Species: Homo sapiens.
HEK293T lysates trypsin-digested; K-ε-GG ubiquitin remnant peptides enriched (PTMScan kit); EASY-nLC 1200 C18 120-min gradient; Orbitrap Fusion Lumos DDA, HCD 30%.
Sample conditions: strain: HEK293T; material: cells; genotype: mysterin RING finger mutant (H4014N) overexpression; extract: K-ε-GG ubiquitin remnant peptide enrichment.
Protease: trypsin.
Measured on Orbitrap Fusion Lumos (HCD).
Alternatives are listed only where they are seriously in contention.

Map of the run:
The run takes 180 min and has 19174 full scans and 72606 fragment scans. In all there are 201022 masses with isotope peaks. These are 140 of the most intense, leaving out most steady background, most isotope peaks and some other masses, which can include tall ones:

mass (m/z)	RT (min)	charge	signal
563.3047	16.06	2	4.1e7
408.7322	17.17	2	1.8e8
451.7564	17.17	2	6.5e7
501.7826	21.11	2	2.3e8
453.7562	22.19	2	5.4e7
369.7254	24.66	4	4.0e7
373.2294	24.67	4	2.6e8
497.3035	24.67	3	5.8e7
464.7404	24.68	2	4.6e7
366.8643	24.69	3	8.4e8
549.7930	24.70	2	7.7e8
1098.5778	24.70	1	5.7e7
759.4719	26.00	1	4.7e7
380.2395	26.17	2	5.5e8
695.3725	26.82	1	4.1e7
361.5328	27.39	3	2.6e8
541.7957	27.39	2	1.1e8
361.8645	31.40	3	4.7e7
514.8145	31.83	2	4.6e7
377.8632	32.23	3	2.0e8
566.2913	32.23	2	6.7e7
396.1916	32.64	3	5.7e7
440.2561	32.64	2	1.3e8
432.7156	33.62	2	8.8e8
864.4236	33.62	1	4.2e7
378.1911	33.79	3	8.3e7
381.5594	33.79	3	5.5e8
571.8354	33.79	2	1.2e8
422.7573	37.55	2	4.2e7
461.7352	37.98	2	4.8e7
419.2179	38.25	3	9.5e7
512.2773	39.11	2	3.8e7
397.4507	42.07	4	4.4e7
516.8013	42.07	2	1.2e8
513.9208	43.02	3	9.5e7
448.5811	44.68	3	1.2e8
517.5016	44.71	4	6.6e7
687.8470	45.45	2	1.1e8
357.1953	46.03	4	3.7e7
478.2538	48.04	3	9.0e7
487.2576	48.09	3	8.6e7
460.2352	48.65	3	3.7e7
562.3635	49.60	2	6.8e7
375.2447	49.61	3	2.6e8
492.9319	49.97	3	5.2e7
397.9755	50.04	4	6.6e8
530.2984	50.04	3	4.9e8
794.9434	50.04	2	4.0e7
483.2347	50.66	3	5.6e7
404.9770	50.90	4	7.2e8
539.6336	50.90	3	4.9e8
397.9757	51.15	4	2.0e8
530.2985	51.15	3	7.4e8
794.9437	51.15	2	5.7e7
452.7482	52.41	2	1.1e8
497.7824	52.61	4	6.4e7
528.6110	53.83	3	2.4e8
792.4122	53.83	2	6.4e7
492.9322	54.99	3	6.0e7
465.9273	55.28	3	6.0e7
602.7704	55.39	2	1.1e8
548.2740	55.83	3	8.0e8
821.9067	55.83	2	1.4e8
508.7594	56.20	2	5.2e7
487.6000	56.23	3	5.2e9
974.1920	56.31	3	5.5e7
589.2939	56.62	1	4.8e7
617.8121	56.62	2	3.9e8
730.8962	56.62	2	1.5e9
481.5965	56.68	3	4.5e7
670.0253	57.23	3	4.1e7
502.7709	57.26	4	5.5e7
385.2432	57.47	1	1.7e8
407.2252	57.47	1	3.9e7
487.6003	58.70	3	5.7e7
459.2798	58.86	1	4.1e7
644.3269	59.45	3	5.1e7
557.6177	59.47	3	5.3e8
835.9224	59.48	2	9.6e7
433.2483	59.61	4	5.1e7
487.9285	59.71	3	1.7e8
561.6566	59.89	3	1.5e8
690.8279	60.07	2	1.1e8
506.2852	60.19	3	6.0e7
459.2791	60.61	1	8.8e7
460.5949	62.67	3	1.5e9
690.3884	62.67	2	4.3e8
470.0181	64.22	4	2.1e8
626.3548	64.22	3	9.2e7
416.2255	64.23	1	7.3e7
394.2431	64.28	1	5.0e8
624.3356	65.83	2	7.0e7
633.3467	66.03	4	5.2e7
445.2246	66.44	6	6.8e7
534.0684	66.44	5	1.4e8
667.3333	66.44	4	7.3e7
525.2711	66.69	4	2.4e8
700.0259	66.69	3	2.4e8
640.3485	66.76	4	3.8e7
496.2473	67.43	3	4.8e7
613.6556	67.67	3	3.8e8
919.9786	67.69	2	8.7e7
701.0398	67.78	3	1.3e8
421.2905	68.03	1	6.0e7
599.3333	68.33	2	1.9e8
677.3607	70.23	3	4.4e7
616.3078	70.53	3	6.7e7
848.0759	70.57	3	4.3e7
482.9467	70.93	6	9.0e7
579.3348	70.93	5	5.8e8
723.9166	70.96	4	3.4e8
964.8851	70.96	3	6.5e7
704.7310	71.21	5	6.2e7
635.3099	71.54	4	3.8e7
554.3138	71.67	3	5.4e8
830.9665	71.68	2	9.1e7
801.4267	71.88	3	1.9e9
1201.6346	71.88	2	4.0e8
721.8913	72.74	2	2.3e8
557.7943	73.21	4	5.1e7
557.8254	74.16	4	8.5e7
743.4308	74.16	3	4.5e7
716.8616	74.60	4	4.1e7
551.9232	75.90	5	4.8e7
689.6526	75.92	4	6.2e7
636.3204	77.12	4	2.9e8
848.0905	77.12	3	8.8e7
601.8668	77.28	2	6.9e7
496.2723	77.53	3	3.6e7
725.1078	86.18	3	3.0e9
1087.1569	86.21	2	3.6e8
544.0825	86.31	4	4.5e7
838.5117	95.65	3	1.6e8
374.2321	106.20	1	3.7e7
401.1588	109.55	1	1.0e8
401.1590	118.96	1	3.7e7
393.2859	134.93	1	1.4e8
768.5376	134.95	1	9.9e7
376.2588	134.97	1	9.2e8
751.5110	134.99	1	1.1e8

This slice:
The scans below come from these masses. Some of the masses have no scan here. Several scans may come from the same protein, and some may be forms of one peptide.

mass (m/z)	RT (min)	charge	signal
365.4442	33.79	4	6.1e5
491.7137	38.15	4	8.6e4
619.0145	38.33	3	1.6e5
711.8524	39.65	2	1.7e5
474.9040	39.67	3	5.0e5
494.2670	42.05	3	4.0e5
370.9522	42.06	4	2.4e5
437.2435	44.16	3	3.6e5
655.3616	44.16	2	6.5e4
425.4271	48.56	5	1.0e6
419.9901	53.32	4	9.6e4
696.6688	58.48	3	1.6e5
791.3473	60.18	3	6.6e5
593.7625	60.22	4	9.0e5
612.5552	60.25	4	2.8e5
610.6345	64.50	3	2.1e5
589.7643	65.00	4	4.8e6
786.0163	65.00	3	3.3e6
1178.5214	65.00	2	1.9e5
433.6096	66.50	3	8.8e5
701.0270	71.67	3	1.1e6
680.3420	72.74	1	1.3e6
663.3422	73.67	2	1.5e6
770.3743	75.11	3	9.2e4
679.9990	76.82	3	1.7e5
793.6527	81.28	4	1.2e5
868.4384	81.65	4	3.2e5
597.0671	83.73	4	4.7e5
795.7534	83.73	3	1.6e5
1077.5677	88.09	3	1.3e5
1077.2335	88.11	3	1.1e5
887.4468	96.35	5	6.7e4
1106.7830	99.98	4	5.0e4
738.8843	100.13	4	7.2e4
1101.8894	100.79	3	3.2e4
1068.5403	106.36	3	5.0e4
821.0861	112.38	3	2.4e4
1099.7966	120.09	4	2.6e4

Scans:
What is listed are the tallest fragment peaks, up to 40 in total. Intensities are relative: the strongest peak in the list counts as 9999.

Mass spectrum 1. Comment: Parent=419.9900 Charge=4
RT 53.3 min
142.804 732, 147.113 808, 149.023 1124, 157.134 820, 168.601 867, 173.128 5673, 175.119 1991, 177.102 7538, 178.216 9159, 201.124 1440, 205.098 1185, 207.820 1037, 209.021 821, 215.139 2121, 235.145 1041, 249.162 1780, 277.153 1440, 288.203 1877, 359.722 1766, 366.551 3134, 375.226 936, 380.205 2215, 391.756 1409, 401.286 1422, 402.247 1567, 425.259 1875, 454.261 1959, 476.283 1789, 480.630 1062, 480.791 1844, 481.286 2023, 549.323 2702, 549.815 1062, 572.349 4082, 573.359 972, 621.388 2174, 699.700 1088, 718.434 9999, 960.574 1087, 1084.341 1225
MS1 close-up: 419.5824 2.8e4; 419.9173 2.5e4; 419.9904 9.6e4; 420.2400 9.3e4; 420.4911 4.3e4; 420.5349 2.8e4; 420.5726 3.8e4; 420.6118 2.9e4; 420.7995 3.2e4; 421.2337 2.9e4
Assignment: GFIYVHK(+114.04)PPVHIR (confidence 0.99)
Protein: FACT complex subunit SSRP1 (SSRP1, Q08945)
Annotated peaks: 175.119 [y1], 177.102 [a2], 205.098 [b2], 249.162 [internal IY-CO], 277.153 [internal IY], 288.203 [y2], 359.722 [y6^2], 366.551 [y8^3], 380.205 [internal HK(+114.04)], 425.259 [y3], 480.791 [y7^2], 549.323 [y8^2], 621.388 [y5], 718.434 [y6], 960.574 [y7]

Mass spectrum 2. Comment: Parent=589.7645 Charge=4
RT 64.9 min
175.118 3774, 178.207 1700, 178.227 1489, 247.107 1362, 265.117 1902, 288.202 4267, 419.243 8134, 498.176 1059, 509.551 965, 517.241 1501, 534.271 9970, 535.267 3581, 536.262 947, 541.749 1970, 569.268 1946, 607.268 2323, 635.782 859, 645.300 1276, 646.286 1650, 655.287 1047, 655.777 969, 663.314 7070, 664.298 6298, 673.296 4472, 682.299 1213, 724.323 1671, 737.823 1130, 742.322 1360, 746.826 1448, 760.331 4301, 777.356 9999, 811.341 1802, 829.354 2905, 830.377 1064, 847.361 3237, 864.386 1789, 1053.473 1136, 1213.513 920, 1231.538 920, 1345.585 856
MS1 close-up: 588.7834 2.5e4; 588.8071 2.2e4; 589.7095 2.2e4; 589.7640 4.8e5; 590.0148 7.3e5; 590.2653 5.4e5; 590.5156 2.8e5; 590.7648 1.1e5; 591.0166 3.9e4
Assignment: EYK(+114.04)EAIHDMNFSNEDMIR (confidence 0.99)
Protein: Transcription elongation factor A protein-like 4 (TCEAL4, Q96EI5)
Annotated peaks: 175.118 [y1], 265.117 [a2], 288.202 [y2], 419.243 [y3], 498.176 [internal HDMN], 517.241 [b3-H2O], 534.271 [y4], 541.749 [b8-H2O^2], 607.268 [b9-H2O^2], 645.300 [y5-H2O], 646.286 [b4-H2O], 663.314 [y5], 664.298 [b4], 673.296 [b10^2], 737.823 [b11-H2O^2], 746.826 [b11^2], 760.331 [y6-NH3], 777.356 [y6], 847.361 [b13^2], 864.386 [y7], 1231.538 [b9], 1345.585 [b10]

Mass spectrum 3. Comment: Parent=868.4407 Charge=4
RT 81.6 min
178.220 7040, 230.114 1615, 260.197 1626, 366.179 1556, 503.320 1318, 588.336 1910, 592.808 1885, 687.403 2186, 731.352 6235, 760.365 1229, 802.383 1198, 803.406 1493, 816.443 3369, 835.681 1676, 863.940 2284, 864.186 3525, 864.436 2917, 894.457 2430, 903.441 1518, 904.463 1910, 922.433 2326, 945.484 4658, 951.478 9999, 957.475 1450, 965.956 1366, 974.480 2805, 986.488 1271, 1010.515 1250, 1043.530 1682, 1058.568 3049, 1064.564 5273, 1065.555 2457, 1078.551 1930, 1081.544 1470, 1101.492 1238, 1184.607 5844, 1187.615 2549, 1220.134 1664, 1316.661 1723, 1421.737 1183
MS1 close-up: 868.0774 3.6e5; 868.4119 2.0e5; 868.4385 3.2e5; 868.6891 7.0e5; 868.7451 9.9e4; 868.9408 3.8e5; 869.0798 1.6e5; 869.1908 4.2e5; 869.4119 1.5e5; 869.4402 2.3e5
Assignment: QTIGNSC(+57.02)GTIGLIHAVANNQDK(+114.04)LGFEDGSVLK (confidence 0.90)
Protein: Ubiquitin carboxyl-terminal hydrolase isozyme L1 (UCHL1, P09936)
Annotated peaks: 230.114 [b2], 260.197 [y2], 503.320 [y5], 803.406 [b16-NH3^2], 863.940 [precursor-H2O^4], 864.186 [precursor-NH3^4], 864.436 [precursor-NH3^4 isotope], 894.457 [y8], 904.463 [b18^2], 951.478 [y9], 957.475 [y26^3], 974.480 [y17^2], 986.488 [y27^3], 1043.530 [y29^3], 1064.564 [y10], 1078.551 [y19^2], 1220.134 [y22^2], 1421.737 [y12]

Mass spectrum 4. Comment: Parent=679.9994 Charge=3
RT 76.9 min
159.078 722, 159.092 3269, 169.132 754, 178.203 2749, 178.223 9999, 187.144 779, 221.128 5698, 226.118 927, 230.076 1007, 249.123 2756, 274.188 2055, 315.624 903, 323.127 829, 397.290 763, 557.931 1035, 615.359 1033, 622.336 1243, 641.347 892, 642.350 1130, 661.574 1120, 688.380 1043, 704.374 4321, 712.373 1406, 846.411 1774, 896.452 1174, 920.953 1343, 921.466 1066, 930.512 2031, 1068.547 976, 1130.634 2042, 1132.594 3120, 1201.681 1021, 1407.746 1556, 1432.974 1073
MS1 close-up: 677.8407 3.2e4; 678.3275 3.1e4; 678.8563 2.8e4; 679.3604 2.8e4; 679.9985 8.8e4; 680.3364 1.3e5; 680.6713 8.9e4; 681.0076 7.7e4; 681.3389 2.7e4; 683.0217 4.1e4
Assignment: NDWTNPEINK(+114.04)AVLHLC(+57.02) (confidence 0.90)
Protein: ER membrane protein complex subunit 8 (EMC8, O43402)
Annotated peaks: 159.092 [Imm-W], 230.076 [b2], 641.347 [y5], 704.374 [y11^2], 712.373 [y6], 896.452 [y14-NH3^2], 921.466 [b15-H2O^2], 1068.547 [y8], 1407.746 [y11]

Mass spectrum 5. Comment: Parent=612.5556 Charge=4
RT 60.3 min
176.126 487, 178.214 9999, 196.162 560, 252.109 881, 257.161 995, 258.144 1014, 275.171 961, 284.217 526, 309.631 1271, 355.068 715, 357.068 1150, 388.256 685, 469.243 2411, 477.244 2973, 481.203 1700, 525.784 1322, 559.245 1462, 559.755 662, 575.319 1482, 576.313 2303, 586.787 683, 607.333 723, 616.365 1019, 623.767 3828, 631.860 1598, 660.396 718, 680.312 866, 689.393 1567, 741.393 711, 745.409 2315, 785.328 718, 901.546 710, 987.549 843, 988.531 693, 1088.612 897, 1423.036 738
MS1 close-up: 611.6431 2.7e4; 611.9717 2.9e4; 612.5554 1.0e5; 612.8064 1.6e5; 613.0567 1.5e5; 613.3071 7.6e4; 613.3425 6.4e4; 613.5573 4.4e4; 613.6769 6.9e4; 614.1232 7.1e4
Assignment: NHC(+57.02)PHLDSVGEITK(+114.04)EDLIQK (confidence 0.99)
Protein: Ubiquitin carboxyl-terminal hydrolase 33 (USP33, Q8TEY7)
Annotated peaks: 252.109 [b2], 257.161 [y2-H2O], 258.144 [y2-NH3], 275.171 [y2], 388.256 [y3], 481.203 [b8^2], 559.245 [b10^2], 616.365 [y5], 623.767 [b11^2], 680.312 [b12^2], 745.409 [y6], 987.549 [y7]

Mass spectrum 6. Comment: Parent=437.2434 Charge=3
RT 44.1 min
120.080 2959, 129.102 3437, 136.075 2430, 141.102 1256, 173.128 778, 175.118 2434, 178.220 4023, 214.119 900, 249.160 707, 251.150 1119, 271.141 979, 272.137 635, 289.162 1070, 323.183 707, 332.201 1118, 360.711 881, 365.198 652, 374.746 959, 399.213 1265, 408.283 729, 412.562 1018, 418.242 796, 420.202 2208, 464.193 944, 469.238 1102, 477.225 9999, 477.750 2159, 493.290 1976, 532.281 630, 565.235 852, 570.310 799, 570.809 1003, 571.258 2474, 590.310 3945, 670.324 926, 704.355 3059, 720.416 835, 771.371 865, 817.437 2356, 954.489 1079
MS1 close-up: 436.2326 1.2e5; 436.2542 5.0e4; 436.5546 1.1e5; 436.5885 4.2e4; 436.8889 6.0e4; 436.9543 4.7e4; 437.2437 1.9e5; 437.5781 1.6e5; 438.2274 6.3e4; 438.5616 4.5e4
Assignment: LK(+114.04)HLNLGMNR (confidence 0.99)
Protein: Ras suppressor protein 1 (RSU1, Q15404)
Annotated peaks: 175.118 [y1], 251.150 [internal HL], 272.137 [y2-NH3], 289.162 [y2], 360.711 [b5^2], 420.202 [y3], 469.238 [y8-NH3^2], 477.225 [y4], 477.750 [y8^2], 493.290 [b3], 590.310 [y5], 704.355 [y6], 720.416 [b5], 817.437 [y7], 954.489 [y8]

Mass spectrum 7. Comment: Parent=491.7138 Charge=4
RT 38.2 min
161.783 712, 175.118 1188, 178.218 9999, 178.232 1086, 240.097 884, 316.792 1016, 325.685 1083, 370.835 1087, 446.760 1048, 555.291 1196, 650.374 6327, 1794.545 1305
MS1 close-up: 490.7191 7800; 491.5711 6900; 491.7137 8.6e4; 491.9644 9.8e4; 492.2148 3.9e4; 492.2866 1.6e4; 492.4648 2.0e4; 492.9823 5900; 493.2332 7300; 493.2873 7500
Assignment: EQC(+57.02)C(+57.02)YNC(+57.02)GK(+114.04)PGHLAR (confidence 0.90)
Protein: CCHC-type zinc finger nucleic acid binding protein (CNBP, P62633)
Annotated peaks: 175.118 [y1], 240.097 [b2-H2O], 325.685 [y6^2], 446.760 [y7^2], 555.291 [y9^2], 650.374 [y6]

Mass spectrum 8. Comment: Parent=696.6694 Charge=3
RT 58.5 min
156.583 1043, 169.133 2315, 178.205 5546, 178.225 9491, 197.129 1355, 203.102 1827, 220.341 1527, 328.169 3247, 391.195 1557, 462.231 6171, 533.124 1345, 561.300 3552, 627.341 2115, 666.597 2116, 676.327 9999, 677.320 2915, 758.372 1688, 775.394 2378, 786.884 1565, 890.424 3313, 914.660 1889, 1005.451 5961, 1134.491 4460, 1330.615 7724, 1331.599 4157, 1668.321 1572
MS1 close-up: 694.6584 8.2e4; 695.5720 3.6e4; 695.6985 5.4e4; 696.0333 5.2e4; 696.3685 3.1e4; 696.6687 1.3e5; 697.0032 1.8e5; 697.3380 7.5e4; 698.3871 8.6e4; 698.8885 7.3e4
Assignment: MPVSTK(+114.04)PVEDDVDVASER (confidence 0.99)
Protein: ATP-binding cassette sub-family A member 2 (ABCA2, Q9BZC7)
Annotated peaks: 169.133 [internal PV-CO], 197.129 [internal PV], 328.169 [b3], 391.195 [y3], 462.231 [y4], 561.300 [y5], 676.327 [y6], 775.394 [y7], 786.884 [y13^2], 890.424 [y8], 1005.451 [y9], 1134.491 [y10], 1330.615 [y12]

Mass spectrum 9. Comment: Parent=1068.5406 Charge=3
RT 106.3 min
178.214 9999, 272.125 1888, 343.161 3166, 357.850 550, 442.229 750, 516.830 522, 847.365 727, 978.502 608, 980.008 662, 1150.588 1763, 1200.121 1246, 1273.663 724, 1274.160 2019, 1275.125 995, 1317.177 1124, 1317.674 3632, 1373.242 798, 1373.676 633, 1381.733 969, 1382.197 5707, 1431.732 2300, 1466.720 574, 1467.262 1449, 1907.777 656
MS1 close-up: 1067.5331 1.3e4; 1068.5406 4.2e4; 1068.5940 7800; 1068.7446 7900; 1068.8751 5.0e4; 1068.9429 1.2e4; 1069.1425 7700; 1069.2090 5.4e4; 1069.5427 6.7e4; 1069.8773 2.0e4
Assignment: (+42.01)-ASAAVESFVTK(+114.04)QLDLLELERDAEVEER (confidence 0.90)
Protein: DNA-binding protein SMUBP-2 (IGHMBP2, P38935)
Annotated peaks: 272.125 [b3], 343.161 [b4], 442.229 [b5], 980.008 [b17^2], 1150.588 [y18^2], 1200.121 [y19^2], 1273.663 [y20^2], 1274.160 [y20^2 isotope], 1317.177 [y21^2]

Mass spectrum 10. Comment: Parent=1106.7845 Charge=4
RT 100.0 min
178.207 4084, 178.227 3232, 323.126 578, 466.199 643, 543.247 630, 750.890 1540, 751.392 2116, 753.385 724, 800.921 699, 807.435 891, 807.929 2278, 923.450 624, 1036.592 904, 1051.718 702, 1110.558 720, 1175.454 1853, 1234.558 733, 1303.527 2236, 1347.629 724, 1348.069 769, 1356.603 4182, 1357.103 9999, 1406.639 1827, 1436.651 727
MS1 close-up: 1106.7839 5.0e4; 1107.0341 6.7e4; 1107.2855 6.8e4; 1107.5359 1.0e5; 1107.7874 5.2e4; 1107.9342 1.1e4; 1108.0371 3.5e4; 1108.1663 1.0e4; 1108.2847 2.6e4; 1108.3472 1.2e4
Assignment: NPTDKPVIGISTYNIVPFEAGQYFNK(+114.04)IQC(+57.02)FC(+57.02)FEEQR (confidence 0.60)
Protein: Cytochrome c oxidase assembly protein COX11, mitochondrial (COX11, Q9Y6N1), if the peptide is right
Annotated peaks: 543.247 [y4-H2O], 750.890 [b14^2], 751.392 [b14^2 isotope], 807.435 [b15^2], 1175.454 [y8], 1234.558 [y18^2], 1303.527 [y9], 1356.603 [y20^2], 1357.103 [y20^2 isotope]

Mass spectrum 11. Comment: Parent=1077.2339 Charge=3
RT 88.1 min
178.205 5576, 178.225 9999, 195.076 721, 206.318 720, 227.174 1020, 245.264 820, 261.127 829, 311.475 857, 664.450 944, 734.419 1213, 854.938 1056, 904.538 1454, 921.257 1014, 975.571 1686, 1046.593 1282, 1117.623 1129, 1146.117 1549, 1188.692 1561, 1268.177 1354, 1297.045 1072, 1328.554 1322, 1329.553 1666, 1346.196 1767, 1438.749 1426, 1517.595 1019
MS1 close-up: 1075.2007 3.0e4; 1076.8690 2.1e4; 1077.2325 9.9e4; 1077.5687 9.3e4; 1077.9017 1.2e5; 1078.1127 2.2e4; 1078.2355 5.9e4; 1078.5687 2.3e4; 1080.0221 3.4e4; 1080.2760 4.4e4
Assignment: IIQGQGVDEPLSETGFK(+114.04)QAAAAGIFLNNVK (confidence 0.60)
Protein: Fructose-2,6-bisphosphatase TIGAR (TIGAR, Q9NQ88), if the peptide is right
Annotated peaks: 227.174 [b2], 734.419 [y6], 904.538 [y8], 975.571 [y9], 1046.593 [y10], 1117.623 [y11], 1188.692 [y12]

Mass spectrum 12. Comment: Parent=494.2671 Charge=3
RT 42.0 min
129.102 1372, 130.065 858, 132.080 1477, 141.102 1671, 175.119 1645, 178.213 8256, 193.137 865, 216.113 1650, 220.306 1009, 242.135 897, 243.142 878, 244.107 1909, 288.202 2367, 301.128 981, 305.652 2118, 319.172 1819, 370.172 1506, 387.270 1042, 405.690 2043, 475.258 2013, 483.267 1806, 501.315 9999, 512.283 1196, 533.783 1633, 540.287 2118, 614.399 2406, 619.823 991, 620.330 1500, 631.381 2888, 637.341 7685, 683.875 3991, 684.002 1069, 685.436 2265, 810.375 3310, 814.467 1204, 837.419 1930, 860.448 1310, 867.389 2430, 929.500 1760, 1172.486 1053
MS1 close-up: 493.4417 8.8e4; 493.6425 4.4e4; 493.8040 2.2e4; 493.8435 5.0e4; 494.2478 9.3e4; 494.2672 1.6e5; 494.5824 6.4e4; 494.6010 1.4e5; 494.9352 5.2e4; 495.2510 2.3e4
Assignment: K(+114.04)ATHDEAINVLR (confidence 0.99)
Protein: Multiple PDZ domain protein (MPDZ, O75970)
Annotated peaks: 175.119 [y1], 288.202 [y2], 387.270 [y3], 501.315 [y4], 533.783 [y9^2], 614.399 [y5], 619.823 [y11^2], 620.330 [y11^2 isotope], 685.436 [y6], 814.467 [y7], 867.389 [b7], 929.500 [y8]

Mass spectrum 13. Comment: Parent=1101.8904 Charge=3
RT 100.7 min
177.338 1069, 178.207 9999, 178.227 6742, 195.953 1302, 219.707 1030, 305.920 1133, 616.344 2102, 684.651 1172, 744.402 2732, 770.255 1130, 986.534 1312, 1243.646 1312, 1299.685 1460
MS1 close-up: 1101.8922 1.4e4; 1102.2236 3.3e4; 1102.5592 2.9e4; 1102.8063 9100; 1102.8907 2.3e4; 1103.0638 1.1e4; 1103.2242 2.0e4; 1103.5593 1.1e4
Assignment: LMFVNDVNLENSSLEEAVEALK(+114.04)GAPSGTVR (confidence 0.60)
Protein: Multiple PDZ domain protein (MPDZ, O75970), if the peptide is right
Annotated peaks: 616.344 [y6], 744.402 [y8], 986.534 [y9], 1299.685 [y12]

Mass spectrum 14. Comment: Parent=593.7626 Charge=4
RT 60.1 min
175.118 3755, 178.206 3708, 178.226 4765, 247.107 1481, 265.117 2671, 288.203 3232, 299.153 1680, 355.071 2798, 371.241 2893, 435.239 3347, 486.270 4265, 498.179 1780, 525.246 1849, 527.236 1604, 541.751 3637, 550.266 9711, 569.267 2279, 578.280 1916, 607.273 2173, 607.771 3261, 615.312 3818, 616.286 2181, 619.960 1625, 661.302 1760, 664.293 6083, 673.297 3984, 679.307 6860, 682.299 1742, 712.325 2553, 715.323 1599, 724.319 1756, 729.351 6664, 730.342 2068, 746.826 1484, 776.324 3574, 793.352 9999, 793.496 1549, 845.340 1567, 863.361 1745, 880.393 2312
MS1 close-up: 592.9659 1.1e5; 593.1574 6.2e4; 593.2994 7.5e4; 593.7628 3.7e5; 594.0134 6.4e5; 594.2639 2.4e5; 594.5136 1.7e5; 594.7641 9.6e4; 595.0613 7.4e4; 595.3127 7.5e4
Against scan 2, the neutral mass is about 15.99 Da heavier. Shared peaks include scan 2's b4, b10^2, b11^2, y1 and y2. Moved by the same mass: that scan's y3 to 435.239, y4 to 550.266, y5 to 679.307, y6 to 793.352, y7 to 880.393.
Assignment: EYK(+114.04)EAIHDMNFSNEDM(+15.99)IR (confidence 0.99)
Protein: Transcription elongation factor A protein-like 4 (TCEAL4, Q96EI5)
Annotated peaks: 175.118 [y1], 265.117 [a2], 288.203 [y2], 371.241 [y3-CH4SO], 435.239 [y3], 486.270 [y4-CH4SO], 498.179 [internal HDMN], 527.236 [b12^3], 541.751 [b8-H2O^2], 550.266 [y4], 607.273 [b9-H2O^2], 607.771 [b9-NH3^2], 615.312 [y5-CH4SO], 616.286 [b9^2], 661.302 [y5-H2O], 664.293 [b4], 673.297 [b10^2], 679.307 [y5], 729.351 [y6-CH4SO], 746.826 [b11^2], 776.324 [y6-NH3], 793.352 [y6], 863.361 [y7-NH3], 880.393 [y7]

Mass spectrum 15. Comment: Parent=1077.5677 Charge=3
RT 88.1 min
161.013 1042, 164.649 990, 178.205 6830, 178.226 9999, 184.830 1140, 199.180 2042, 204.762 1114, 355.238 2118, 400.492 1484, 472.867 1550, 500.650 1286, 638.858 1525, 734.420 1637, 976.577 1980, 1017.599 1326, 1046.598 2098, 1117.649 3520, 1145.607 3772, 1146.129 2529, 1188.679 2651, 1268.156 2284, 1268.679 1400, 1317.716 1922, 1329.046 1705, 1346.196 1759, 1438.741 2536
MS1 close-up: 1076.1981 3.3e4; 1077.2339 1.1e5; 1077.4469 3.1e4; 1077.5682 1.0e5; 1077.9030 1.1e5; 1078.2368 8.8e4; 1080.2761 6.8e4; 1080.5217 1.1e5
Assignment: IIQGQGVDEPLSETGFK(+114.04)QAAAAGIFLNNVK as its M+1 isotope (confidence 0.60)
Protein: Fructose-2,6-bisphosphatase TIGAR (TIGAR, Q9NQ88), if the peptide is right
Annotated peaks: 199.180 [a2], 355.238 [b3], 734.420 [y6], 1046.598 [y10], 1117.649 [y11], 1145.607 [y21^2], 1188.679 [y12]

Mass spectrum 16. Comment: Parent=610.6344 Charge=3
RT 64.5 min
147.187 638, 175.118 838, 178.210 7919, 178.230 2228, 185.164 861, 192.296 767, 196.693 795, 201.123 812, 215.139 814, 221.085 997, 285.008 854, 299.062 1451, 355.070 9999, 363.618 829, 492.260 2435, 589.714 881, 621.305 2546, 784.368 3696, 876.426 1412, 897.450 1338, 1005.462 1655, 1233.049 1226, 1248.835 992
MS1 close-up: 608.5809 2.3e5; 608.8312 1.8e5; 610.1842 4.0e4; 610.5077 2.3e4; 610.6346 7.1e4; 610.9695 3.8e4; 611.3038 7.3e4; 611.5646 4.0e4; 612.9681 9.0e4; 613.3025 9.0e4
Assignment: LTK(+114.04)NMSGSLYEMVSR (confidence 0.90)
Protein: FACT complex subunit SSRP1 (SSRP1, Q08945)
Annotated peaks: 175.118 [y1], 215.139 [b2], 492.260 [y4], 621.305 [y5], 784.368 [y6], 897.450 [y7]

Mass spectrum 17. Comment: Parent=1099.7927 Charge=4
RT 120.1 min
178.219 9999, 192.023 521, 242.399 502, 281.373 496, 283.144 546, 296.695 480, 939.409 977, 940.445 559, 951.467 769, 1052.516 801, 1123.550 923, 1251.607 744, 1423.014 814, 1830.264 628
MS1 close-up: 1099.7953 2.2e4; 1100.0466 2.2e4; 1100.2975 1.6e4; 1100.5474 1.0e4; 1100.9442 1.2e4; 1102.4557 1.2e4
Assignment: FYVPPTQEDGVDPVEAFAQN(+0.98)VLSK(+114.04)ADVIQATGDAIC(+57.02)IFR (confidence 0.30) / FYVPPTQEDGVDPVEAFAQNVLSK(+114.04)ADVIQATGDAIC(+57.02)IFR as its M+1 isotope (confidence 0.10) / FYVPPTQEDGVDPVEAFAQ(+0.98)NVLSK(+114.04)ADVIQATGDAIC(+57.02)IFR (confidence 0.05) / FYVPPTQ(+0.98)EDGVDPVEAFAQNVLSK(+114.04)ADVIQATGDAIC(+57.02)IFR (confidence 0.05)
Deamidation and a 13C precursor both add about 1 Da.
Protein: FACT complex subunit SSRP1 (SSRP1, Q08945), if the peptide is right
Annotated peaks, assuming the first: 283.144 [a2], 951.467 [y8], 1052.516 [y9], 1123.550 [y10], 1251.607 [y11]

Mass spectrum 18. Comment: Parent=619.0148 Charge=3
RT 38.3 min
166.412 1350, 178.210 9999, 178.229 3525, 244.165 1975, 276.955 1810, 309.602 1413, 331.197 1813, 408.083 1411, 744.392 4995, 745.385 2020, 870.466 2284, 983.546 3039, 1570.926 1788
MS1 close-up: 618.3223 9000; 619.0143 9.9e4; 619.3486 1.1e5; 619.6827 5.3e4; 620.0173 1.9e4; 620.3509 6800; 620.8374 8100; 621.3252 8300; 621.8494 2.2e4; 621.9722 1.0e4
Assignment: K(+114.04)KQIEELKGQEVSPK (confidence 0.55) / KK(+114.04)QIEELKGQEVSPK (confidence 0.35)
The doubt is over which residue is modified.
Protein: Ubiquitin carboxyl-terminal hydrolase isozyme L1 (UCHL1, P09936)
Annotated peaks, assuming the first: 244.165 [y2], 331.197 [y3], 744.392 [y7], 870.466 [b6], 983.546 [b7]

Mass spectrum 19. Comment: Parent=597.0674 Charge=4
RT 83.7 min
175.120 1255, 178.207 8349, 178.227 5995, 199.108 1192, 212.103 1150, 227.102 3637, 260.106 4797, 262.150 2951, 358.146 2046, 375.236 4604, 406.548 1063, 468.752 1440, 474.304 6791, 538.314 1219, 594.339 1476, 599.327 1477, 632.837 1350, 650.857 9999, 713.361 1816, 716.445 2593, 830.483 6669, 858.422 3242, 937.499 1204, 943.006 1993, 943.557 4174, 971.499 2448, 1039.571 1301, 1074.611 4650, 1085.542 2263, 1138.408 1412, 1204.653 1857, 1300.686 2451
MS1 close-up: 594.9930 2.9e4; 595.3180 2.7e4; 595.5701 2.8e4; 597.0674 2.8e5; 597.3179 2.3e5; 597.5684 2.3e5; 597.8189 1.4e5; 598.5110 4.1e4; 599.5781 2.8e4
Assignment: MQLKPMEINPEMLNK(+114.04)VLSR (confidence 0.99)
Protein: Ubiquitin carboxyl-terminal hydrolase isozyme L1 (UCHL1, P09936)
Annotated peaks: 175.120 [y1], 199.108 [internal PE-CO], 212.103 [internal NP], 227.102 [internal PE], 260.106 [b2], 262.150 [y2], 358.146 [internal PME], 375.236 [y3], 474.304 [y4], 650.857 [y10^2], 716.445 [y5], 830.483 [y6], 858.422 [b7], 943.557 [y7], 971.499 [b8], 1074.611 [y8], 1085.542 [b9], 1300.686 [y10]

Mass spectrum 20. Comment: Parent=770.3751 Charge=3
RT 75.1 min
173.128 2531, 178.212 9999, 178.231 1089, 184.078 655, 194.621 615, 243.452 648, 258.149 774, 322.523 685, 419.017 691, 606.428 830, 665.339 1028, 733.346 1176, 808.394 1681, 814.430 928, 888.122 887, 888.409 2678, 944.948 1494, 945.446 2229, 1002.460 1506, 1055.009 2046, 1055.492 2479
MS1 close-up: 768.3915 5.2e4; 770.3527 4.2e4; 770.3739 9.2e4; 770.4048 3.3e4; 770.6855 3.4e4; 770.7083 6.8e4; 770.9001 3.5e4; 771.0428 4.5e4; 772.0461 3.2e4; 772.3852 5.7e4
Assignment: SLGYLC(+57.02)GLVSEKGPN(+0.98)SEDLNR (confidence 0.80) / SLGYLC(+57.02)GLVSEKGPNSEDLN(+0.98)R (confidence 0.05)
The doubt is over which residue is modified.
Protein: Trafficking protein particle complex subunit 10 (TRAPPC10, P48553)
Annotated peaks, assuming the first: 173.128 [a2], 258.149 [b3], 733.346 [y6], 808.394 [y15^2], 888.409 [y16^2], 944.948 [y17^2], 945.446 [b18-H2O^2], 1002.460 [y9], 1055.009 [y19^2]

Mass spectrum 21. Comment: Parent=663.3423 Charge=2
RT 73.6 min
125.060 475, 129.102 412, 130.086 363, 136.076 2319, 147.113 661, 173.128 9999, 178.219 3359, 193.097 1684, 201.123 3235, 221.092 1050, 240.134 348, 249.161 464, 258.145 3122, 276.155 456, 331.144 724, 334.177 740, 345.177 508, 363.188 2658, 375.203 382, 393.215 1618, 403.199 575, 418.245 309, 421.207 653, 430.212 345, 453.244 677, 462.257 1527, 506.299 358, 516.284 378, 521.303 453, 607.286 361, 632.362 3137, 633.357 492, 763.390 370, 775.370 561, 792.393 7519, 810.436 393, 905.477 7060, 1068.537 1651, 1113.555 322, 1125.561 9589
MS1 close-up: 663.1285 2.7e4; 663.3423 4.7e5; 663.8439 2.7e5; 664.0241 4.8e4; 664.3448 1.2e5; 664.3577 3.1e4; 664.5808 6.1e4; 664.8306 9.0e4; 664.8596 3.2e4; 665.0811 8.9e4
Assignment: SLGYLC(+57.02)GLVSEK (confidence 0.99)
Protein: Trafficking protein particle complex subunit 10 (TRAPPC10, P48553)
Annotated peaks: 129.102 [y1-H2O], 130.086 [y1-NH3], 136.076 [Imm-Y], 147.113 [y1], 173.128 [a2], 193.097 [internal GY-CO], 201.123 [b2], 221.092 [internal GY], 240.134 [b3-H2O], 258.145 [b3], 276.155 [y2], 331.144 [internal LC(+57.02)G], 334.177 [internal LGY], 345.177 [y3-H2O], 363.188 [y3], 393.215 [a4], 403.199 [b4-H2O], 421.207 [b4], 430.212 [internal C(+57.02)GLV], 453.244 [y8^2], 462.257 [y4], 516.284 [b5-H2O], 632.362 [y6], 775.370 [y7-NH3], 792.393 [y7], 905.477 [y8], 1068.537 [y9], 1125.561 [y10]

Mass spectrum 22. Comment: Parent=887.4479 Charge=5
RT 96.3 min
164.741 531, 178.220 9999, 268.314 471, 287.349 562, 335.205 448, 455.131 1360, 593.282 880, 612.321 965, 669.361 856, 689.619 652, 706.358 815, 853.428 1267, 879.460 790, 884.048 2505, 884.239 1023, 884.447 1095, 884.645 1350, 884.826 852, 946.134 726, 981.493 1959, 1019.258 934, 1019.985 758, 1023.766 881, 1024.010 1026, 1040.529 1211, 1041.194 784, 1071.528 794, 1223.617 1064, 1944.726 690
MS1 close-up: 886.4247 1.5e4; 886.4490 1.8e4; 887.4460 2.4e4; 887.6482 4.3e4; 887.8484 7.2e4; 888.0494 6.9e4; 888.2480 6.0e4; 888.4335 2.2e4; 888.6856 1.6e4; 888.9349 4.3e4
Assignment: QTIGNSC(+57.02)GTIGLIHAVANNQDKLGFEDGSVLK(+114.04)QFLSETEK (confidence 0.50) / QTIGNSC(+57.02)GTIGLIHAVANNQDK(+114.04)LGFEDGSVLKQFLSETEK (confidence 0.10)
The doubt is over which residue is modified.
Protein: Ubiquitin carboxyl-terminal hydrolase isozyme L1 (UCHL1, P09936), if the peptide is right
Annotated peaks, assuming the first: 593.282 [y5], 612.321 [y9^2], 706.358 [y6], 853.428 [y7], 884.048 [precursor-NH3^5], 981.493 [y8], 1223.617 [y9]

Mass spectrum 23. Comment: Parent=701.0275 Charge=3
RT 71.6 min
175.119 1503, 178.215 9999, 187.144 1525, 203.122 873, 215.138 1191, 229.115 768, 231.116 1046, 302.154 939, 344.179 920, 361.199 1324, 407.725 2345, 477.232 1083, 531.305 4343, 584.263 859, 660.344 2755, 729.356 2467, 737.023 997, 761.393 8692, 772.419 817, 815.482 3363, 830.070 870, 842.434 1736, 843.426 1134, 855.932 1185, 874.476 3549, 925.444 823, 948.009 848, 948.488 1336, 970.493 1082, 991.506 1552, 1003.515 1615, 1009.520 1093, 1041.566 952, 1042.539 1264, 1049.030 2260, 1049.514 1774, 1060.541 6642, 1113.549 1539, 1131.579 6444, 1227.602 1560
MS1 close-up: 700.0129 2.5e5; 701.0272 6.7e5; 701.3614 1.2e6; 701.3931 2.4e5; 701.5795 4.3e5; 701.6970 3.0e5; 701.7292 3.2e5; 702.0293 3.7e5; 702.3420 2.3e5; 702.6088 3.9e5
Assignment: TGK(+114.04)VDNIQAGELTEGIWR (confidence 0.99)
Protein: FACT complex subunit SSRP1 (SSRP1, Q08945)
Annotated peaks: 175.119 [y1], 187.144 [internal LT-CO], 215.138 [internal LT], 344.179 [internal ELT], 361.199 [y2], 477.232 [b8-NH3^2], 531.305 [y4], 660.344 [y5], 729.356 [b6], 761.393 [y6], 842.434 [b7], 874.476 [y7], 970.493 [b8], 991.506 [y17-H2O^2], 1003.515 [y8], 1042.539 [y9-H2O], 1060.541 [y9], 1131.579 [y10], 1227.602 [b11]

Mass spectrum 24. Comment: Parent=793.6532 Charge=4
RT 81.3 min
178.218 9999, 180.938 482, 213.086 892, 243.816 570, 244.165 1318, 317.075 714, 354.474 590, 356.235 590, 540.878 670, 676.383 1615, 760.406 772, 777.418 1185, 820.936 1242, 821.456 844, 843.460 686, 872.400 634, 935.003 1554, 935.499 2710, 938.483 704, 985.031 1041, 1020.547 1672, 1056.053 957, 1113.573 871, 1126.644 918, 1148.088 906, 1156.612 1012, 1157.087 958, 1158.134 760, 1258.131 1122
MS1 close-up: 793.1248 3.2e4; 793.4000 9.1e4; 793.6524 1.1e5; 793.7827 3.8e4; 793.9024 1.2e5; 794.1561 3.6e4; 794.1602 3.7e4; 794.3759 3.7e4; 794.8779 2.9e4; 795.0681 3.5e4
Assignment: ETEPTVTTSDAAVDLSSFK(+114.04)NVQHLELPK as its M+1 isotope (confidence 0.50) / ETEPTVTTSDAAVDLSSFK(+114.04)N(+0.98)VQHLELPK (confidence 0.05)
Deamidation and a 13C precursor both add about 1 Da.
Protein: Multiple PDZ domain protein (MPDZ, O75970), if the peptide is right
Annotated peaks, assuming the first: 213.086 [b2-H2O], 244.165 [y2], 777.418 [y12^2], 820.936 [y13^2], 935.003 [y15^2], 935.499 [y15^2 isotope], 1148.088 [y20-NH3^2], 1156.612 [y20^2]

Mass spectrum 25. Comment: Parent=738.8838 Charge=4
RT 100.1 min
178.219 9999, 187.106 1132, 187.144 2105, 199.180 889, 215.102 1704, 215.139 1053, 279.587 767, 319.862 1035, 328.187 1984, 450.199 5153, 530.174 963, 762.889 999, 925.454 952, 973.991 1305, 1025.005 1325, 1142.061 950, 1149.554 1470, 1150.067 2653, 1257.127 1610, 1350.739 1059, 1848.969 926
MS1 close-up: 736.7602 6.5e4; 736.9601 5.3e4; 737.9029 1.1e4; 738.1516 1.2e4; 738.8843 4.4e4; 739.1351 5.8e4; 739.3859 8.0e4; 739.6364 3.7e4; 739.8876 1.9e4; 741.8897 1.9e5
Assignment: VDLITLSYTFFEAK(+114.04)EGHKLPVPGYN (confidence 0.30) / VDLITLSYTFFEAKEGHK(+114.04)LPVPGYN (confidence 0.30)
The doubt is over which residue is modified.
Protein: Cytochrome c oxidase assembly protein COX11, mitochondrial (COX11, Q9Y6N1), if the peptide is right
Annotated peaks, assuming the first: 187.106 [a2], 215.102 [b2], 328.187 [b3], 450.199 [y4], 973.991 [y16^2], 1025.005 [b17-NH3^2], 1149.554 [y19^2]

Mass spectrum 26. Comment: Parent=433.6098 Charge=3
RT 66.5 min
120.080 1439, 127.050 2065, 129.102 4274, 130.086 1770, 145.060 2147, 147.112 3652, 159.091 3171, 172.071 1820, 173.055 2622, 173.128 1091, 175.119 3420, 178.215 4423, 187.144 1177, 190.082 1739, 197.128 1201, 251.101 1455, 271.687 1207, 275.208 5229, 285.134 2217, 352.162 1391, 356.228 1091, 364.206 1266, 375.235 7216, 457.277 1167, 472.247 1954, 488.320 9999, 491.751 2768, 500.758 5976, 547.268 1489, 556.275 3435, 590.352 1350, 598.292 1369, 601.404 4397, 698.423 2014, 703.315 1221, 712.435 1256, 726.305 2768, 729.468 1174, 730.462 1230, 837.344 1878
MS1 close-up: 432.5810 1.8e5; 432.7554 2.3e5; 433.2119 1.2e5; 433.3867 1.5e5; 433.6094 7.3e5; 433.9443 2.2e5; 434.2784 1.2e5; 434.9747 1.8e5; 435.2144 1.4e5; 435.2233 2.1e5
Assignment: LTK(+114.04)LQILSLR (confidence 0.99)
Protein: Ras suppressor protein 1 (RSU1, Q15404)
Annotated peaks: 175.119 [y1], 187.144 [a2], 197.128 [b2-H2O], 356.228 [y6-H2O^2], 375.235 [y3], 457.277 [b3], 488.320 [y4], 601.404 [y5], 698.423 [b5], 712.435 [y6-NH3], 729.468 [y6]

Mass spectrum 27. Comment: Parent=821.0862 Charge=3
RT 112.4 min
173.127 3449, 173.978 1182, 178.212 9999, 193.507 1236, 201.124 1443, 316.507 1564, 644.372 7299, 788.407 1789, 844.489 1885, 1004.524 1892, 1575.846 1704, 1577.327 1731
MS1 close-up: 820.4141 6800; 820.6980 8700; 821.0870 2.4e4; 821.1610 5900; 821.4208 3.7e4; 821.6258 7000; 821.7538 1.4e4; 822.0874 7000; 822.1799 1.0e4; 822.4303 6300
Assignment: SLFDYFLTDLK(+114.04)C(+57.02)SLPATLSR (confidence 0.90)
Protein: Fructose-2,6-bisphosphatase TIGAR (TIGAR, Q9NQ88)
Annotated peaks: 173.127 [a2], 201.124 [b2], 644.372 [y6], 788.407 [y13^2], 844.489 [y8], 1004.524 [y9], 1575.846 [y13]

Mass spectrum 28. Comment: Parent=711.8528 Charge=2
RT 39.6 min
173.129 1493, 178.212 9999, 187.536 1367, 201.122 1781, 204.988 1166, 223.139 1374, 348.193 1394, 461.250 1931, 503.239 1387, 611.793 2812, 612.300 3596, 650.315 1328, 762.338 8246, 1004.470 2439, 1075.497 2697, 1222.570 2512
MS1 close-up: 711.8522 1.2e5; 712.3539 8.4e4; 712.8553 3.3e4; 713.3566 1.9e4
Assignment: TVFAK(+114.04)GAASEDGR (confidence 0.90)
Protein: Multiple PDZ domain protein (MPDZ, O75970)
Annotated peaks: 173.129 [a2], 201.122 [b2], 348.193 [b3], 461.250 [internal FAK(+114.04)], 611.793 [y11^2], 612.300 [y11^2 isotope], 762.338 [y8], 1004.470 [y9], 1075.497 [y10], 1222.570 [y11]

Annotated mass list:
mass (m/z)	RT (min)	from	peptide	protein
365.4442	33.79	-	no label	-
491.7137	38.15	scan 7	EQC(+57.02)C(+57.02)YNC(+57.02)GK(+114.04)PGHLAR	CNBP
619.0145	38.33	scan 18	K(+114.04)KQIEELKGQEVSPK (site uncertain)	UCHL1
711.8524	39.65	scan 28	TVFAK(+114.04)GAASEDGR	MPDZ
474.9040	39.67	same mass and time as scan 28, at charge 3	TVFAK(+114.04)GAASEDGR	MPDZ
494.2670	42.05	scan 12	K(+114.04)ATHDEAINVLR	MPDZ
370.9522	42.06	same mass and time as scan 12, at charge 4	K(+114.04)ATHDEAINVLR	MPDZ
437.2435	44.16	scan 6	LK(+114.04)HLNLGMNR	RSU1
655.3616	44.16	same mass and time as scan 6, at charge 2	LK(+114.04)HLNLGMNR	RSU1
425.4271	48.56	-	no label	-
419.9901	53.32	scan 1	GFIYVHK(+114.04)PPVHIR	SSRP1
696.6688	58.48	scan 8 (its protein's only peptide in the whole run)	MPVSTK(+114.04)PVEDDVDVASER	ABCA2 (rests on one peptide)
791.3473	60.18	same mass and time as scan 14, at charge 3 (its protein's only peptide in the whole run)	EYK(+114.04)EAIHDMNFSNEDM(+15.99)IR	TCEAL4 (rests on one peptide)
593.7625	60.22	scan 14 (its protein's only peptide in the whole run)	EYK(+114.04)EAIHDMNFSNEDM(+15.99)IR	TCEAL4 (rests on one peptide)
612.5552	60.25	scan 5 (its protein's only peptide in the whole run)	NHC(+57.02)PHLDSVGEITK(+114.04)EDLIQK	USP33 (rests on one peptide)
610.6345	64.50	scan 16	LTK(+114.04)NMSGSLYEMVSR	SSRP1
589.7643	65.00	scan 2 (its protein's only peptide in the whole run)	EYK(+114.04)EAIHDMNFSNEDMIR	TCEAL4 (rests on one peptide)
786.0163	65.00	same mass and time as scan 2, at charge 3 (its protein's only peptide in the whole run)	EYK(+114.04)EAIHDMNFSNEDMIR	TCEAL4 (rests on one peptide)
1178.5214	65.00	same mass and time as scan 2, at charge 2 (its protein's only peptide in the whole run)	EYK(+114.04)EAIHDMNFSNEDMIR	TCEAL4 (rests on one peptide)
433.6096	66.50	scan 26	LTK(+114.04)LQILSLR	RSU1
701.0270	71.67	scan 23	TGK(+114.04)VDNIQAGELTEGIWR	SSRP1
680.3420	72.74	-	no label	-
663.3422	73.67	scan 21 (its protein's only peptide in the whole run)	SLGYLC(+57.02)GLVSEK	TRAPPC10 (rests on one peptide)
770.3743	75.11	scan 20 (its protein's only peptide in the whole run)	SLGYLC(+57.02)GLVSEKGPN(+0.98)SEDLNR (site uncertain)	TRAPPC10 (rests on one peptide)
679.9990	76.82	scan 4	NDWTNPEINK(+114.04)AVLHLC(+57.02)	EMC8
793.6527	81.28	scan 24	ETEPTVTTSDAAVDLSSFK(+114.04)NVQHLELPK as its M+1 isotope (uncertain)	MPDZ, if the peptide is right
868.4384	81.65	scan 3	QTIGNSC(+57.02)GTIGLIHAVANNQDK(+114.04)LGFEDGSVLK	UCHL1
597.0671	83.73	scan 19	MQLKPMEINPEMLNK(+114.04)VLSR	UCHL1
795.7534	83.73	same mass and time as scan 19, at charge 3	MQLKPMEINPEMLNK(+114.04)VLSR	UCHL1
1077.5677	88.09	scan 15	IIQGQGVDEPLSETGFK(+114.04)QAAAAGIFLNNVK as its M+1 isotope (uncertain)	TIGAR, if the peptide is right
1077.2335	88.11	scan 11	IIQGQGVDEPLSETGFK(+114.04)QAAAAGIFLNNVK (uncertain)	TIGAR, if the peptide is right
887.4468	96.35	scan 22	QTIGNSC(+57.02)GTIGLIHAVANNQDKLGFEDGSVLK(+114.04)QFLSETEK (uncertain)	UCHL1, if the peptide is right
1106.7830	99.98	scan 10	NPTDKPVIGISTYNIVPFEAGQYFNK(+114.04)IQC(+57.02)FC(+57.02)FEEQR (uncertain)	COX11, if the peptide is right
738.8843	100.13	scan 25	VDLITLSYTFFEAK(+114.04)EGHKLPVPGYN (only a guess)	COX11, if the peptide is right
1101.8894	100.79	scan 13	LMFVNDVNLENSSLEEAVEALK(+114.04)GAPSGTVR (uncertain)	MPDZ, if the peptide is right
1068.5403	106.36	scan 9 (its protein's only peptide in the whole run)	(+42.01)-ASAAVESFVTK(+114.04)QLDLLELERDAEVEER	IGHMBP2 (rests on one peptide)
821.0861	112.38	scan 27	SLFDYFLTDLK(+114.04)C(+57.02)SLPATLSR	TIGAR
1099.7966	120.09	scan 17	FYVPPTQEDGVDPVEAFAQN(+0.98)VLSK(+114.04)ADVIQATGDAIC(+57.02)IFR (only a guess)	SSRP1, if the peptide is right

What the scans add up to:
- Scans 1, 16 and 23: 3 peptides of FACT complex subunit SSRP1 (SSRP1, Q08945). These scans cover residues 37-54, 302-316 and 358-370 of its 709 residues. Scan 17 may belong here too.
- Scans 3, 18 and 19: 3 peptides of Ubiquitin carboxyl-terminal hydrolase isozyme L1 (UCHL1, P09936). These scans cover residues 1-19, 64-78 and 84-115 of its 223 residues. Scan 22 may belong here too.
- Scans 6 and 26: 2 peptides of Ras suppressor protein 1 (RSU1, Q15404). These scans cover residues 88-97 and 156-165 of its 277 residues.
- Scans 12 and 28: 2 peptides of Multiple PDZ domain protein (MPDZ, O75970). These scans cover residues 1687-1698 and 2018-2030 of its 2070 residues. Scans 13 and 24 may belong here too.
- Scans 20 and 21: 2 peptides of Trafficking protein particle complex subunit 10 (TRAPPC10, P48553). These scans cover residues 398-418 of its 1259 residues.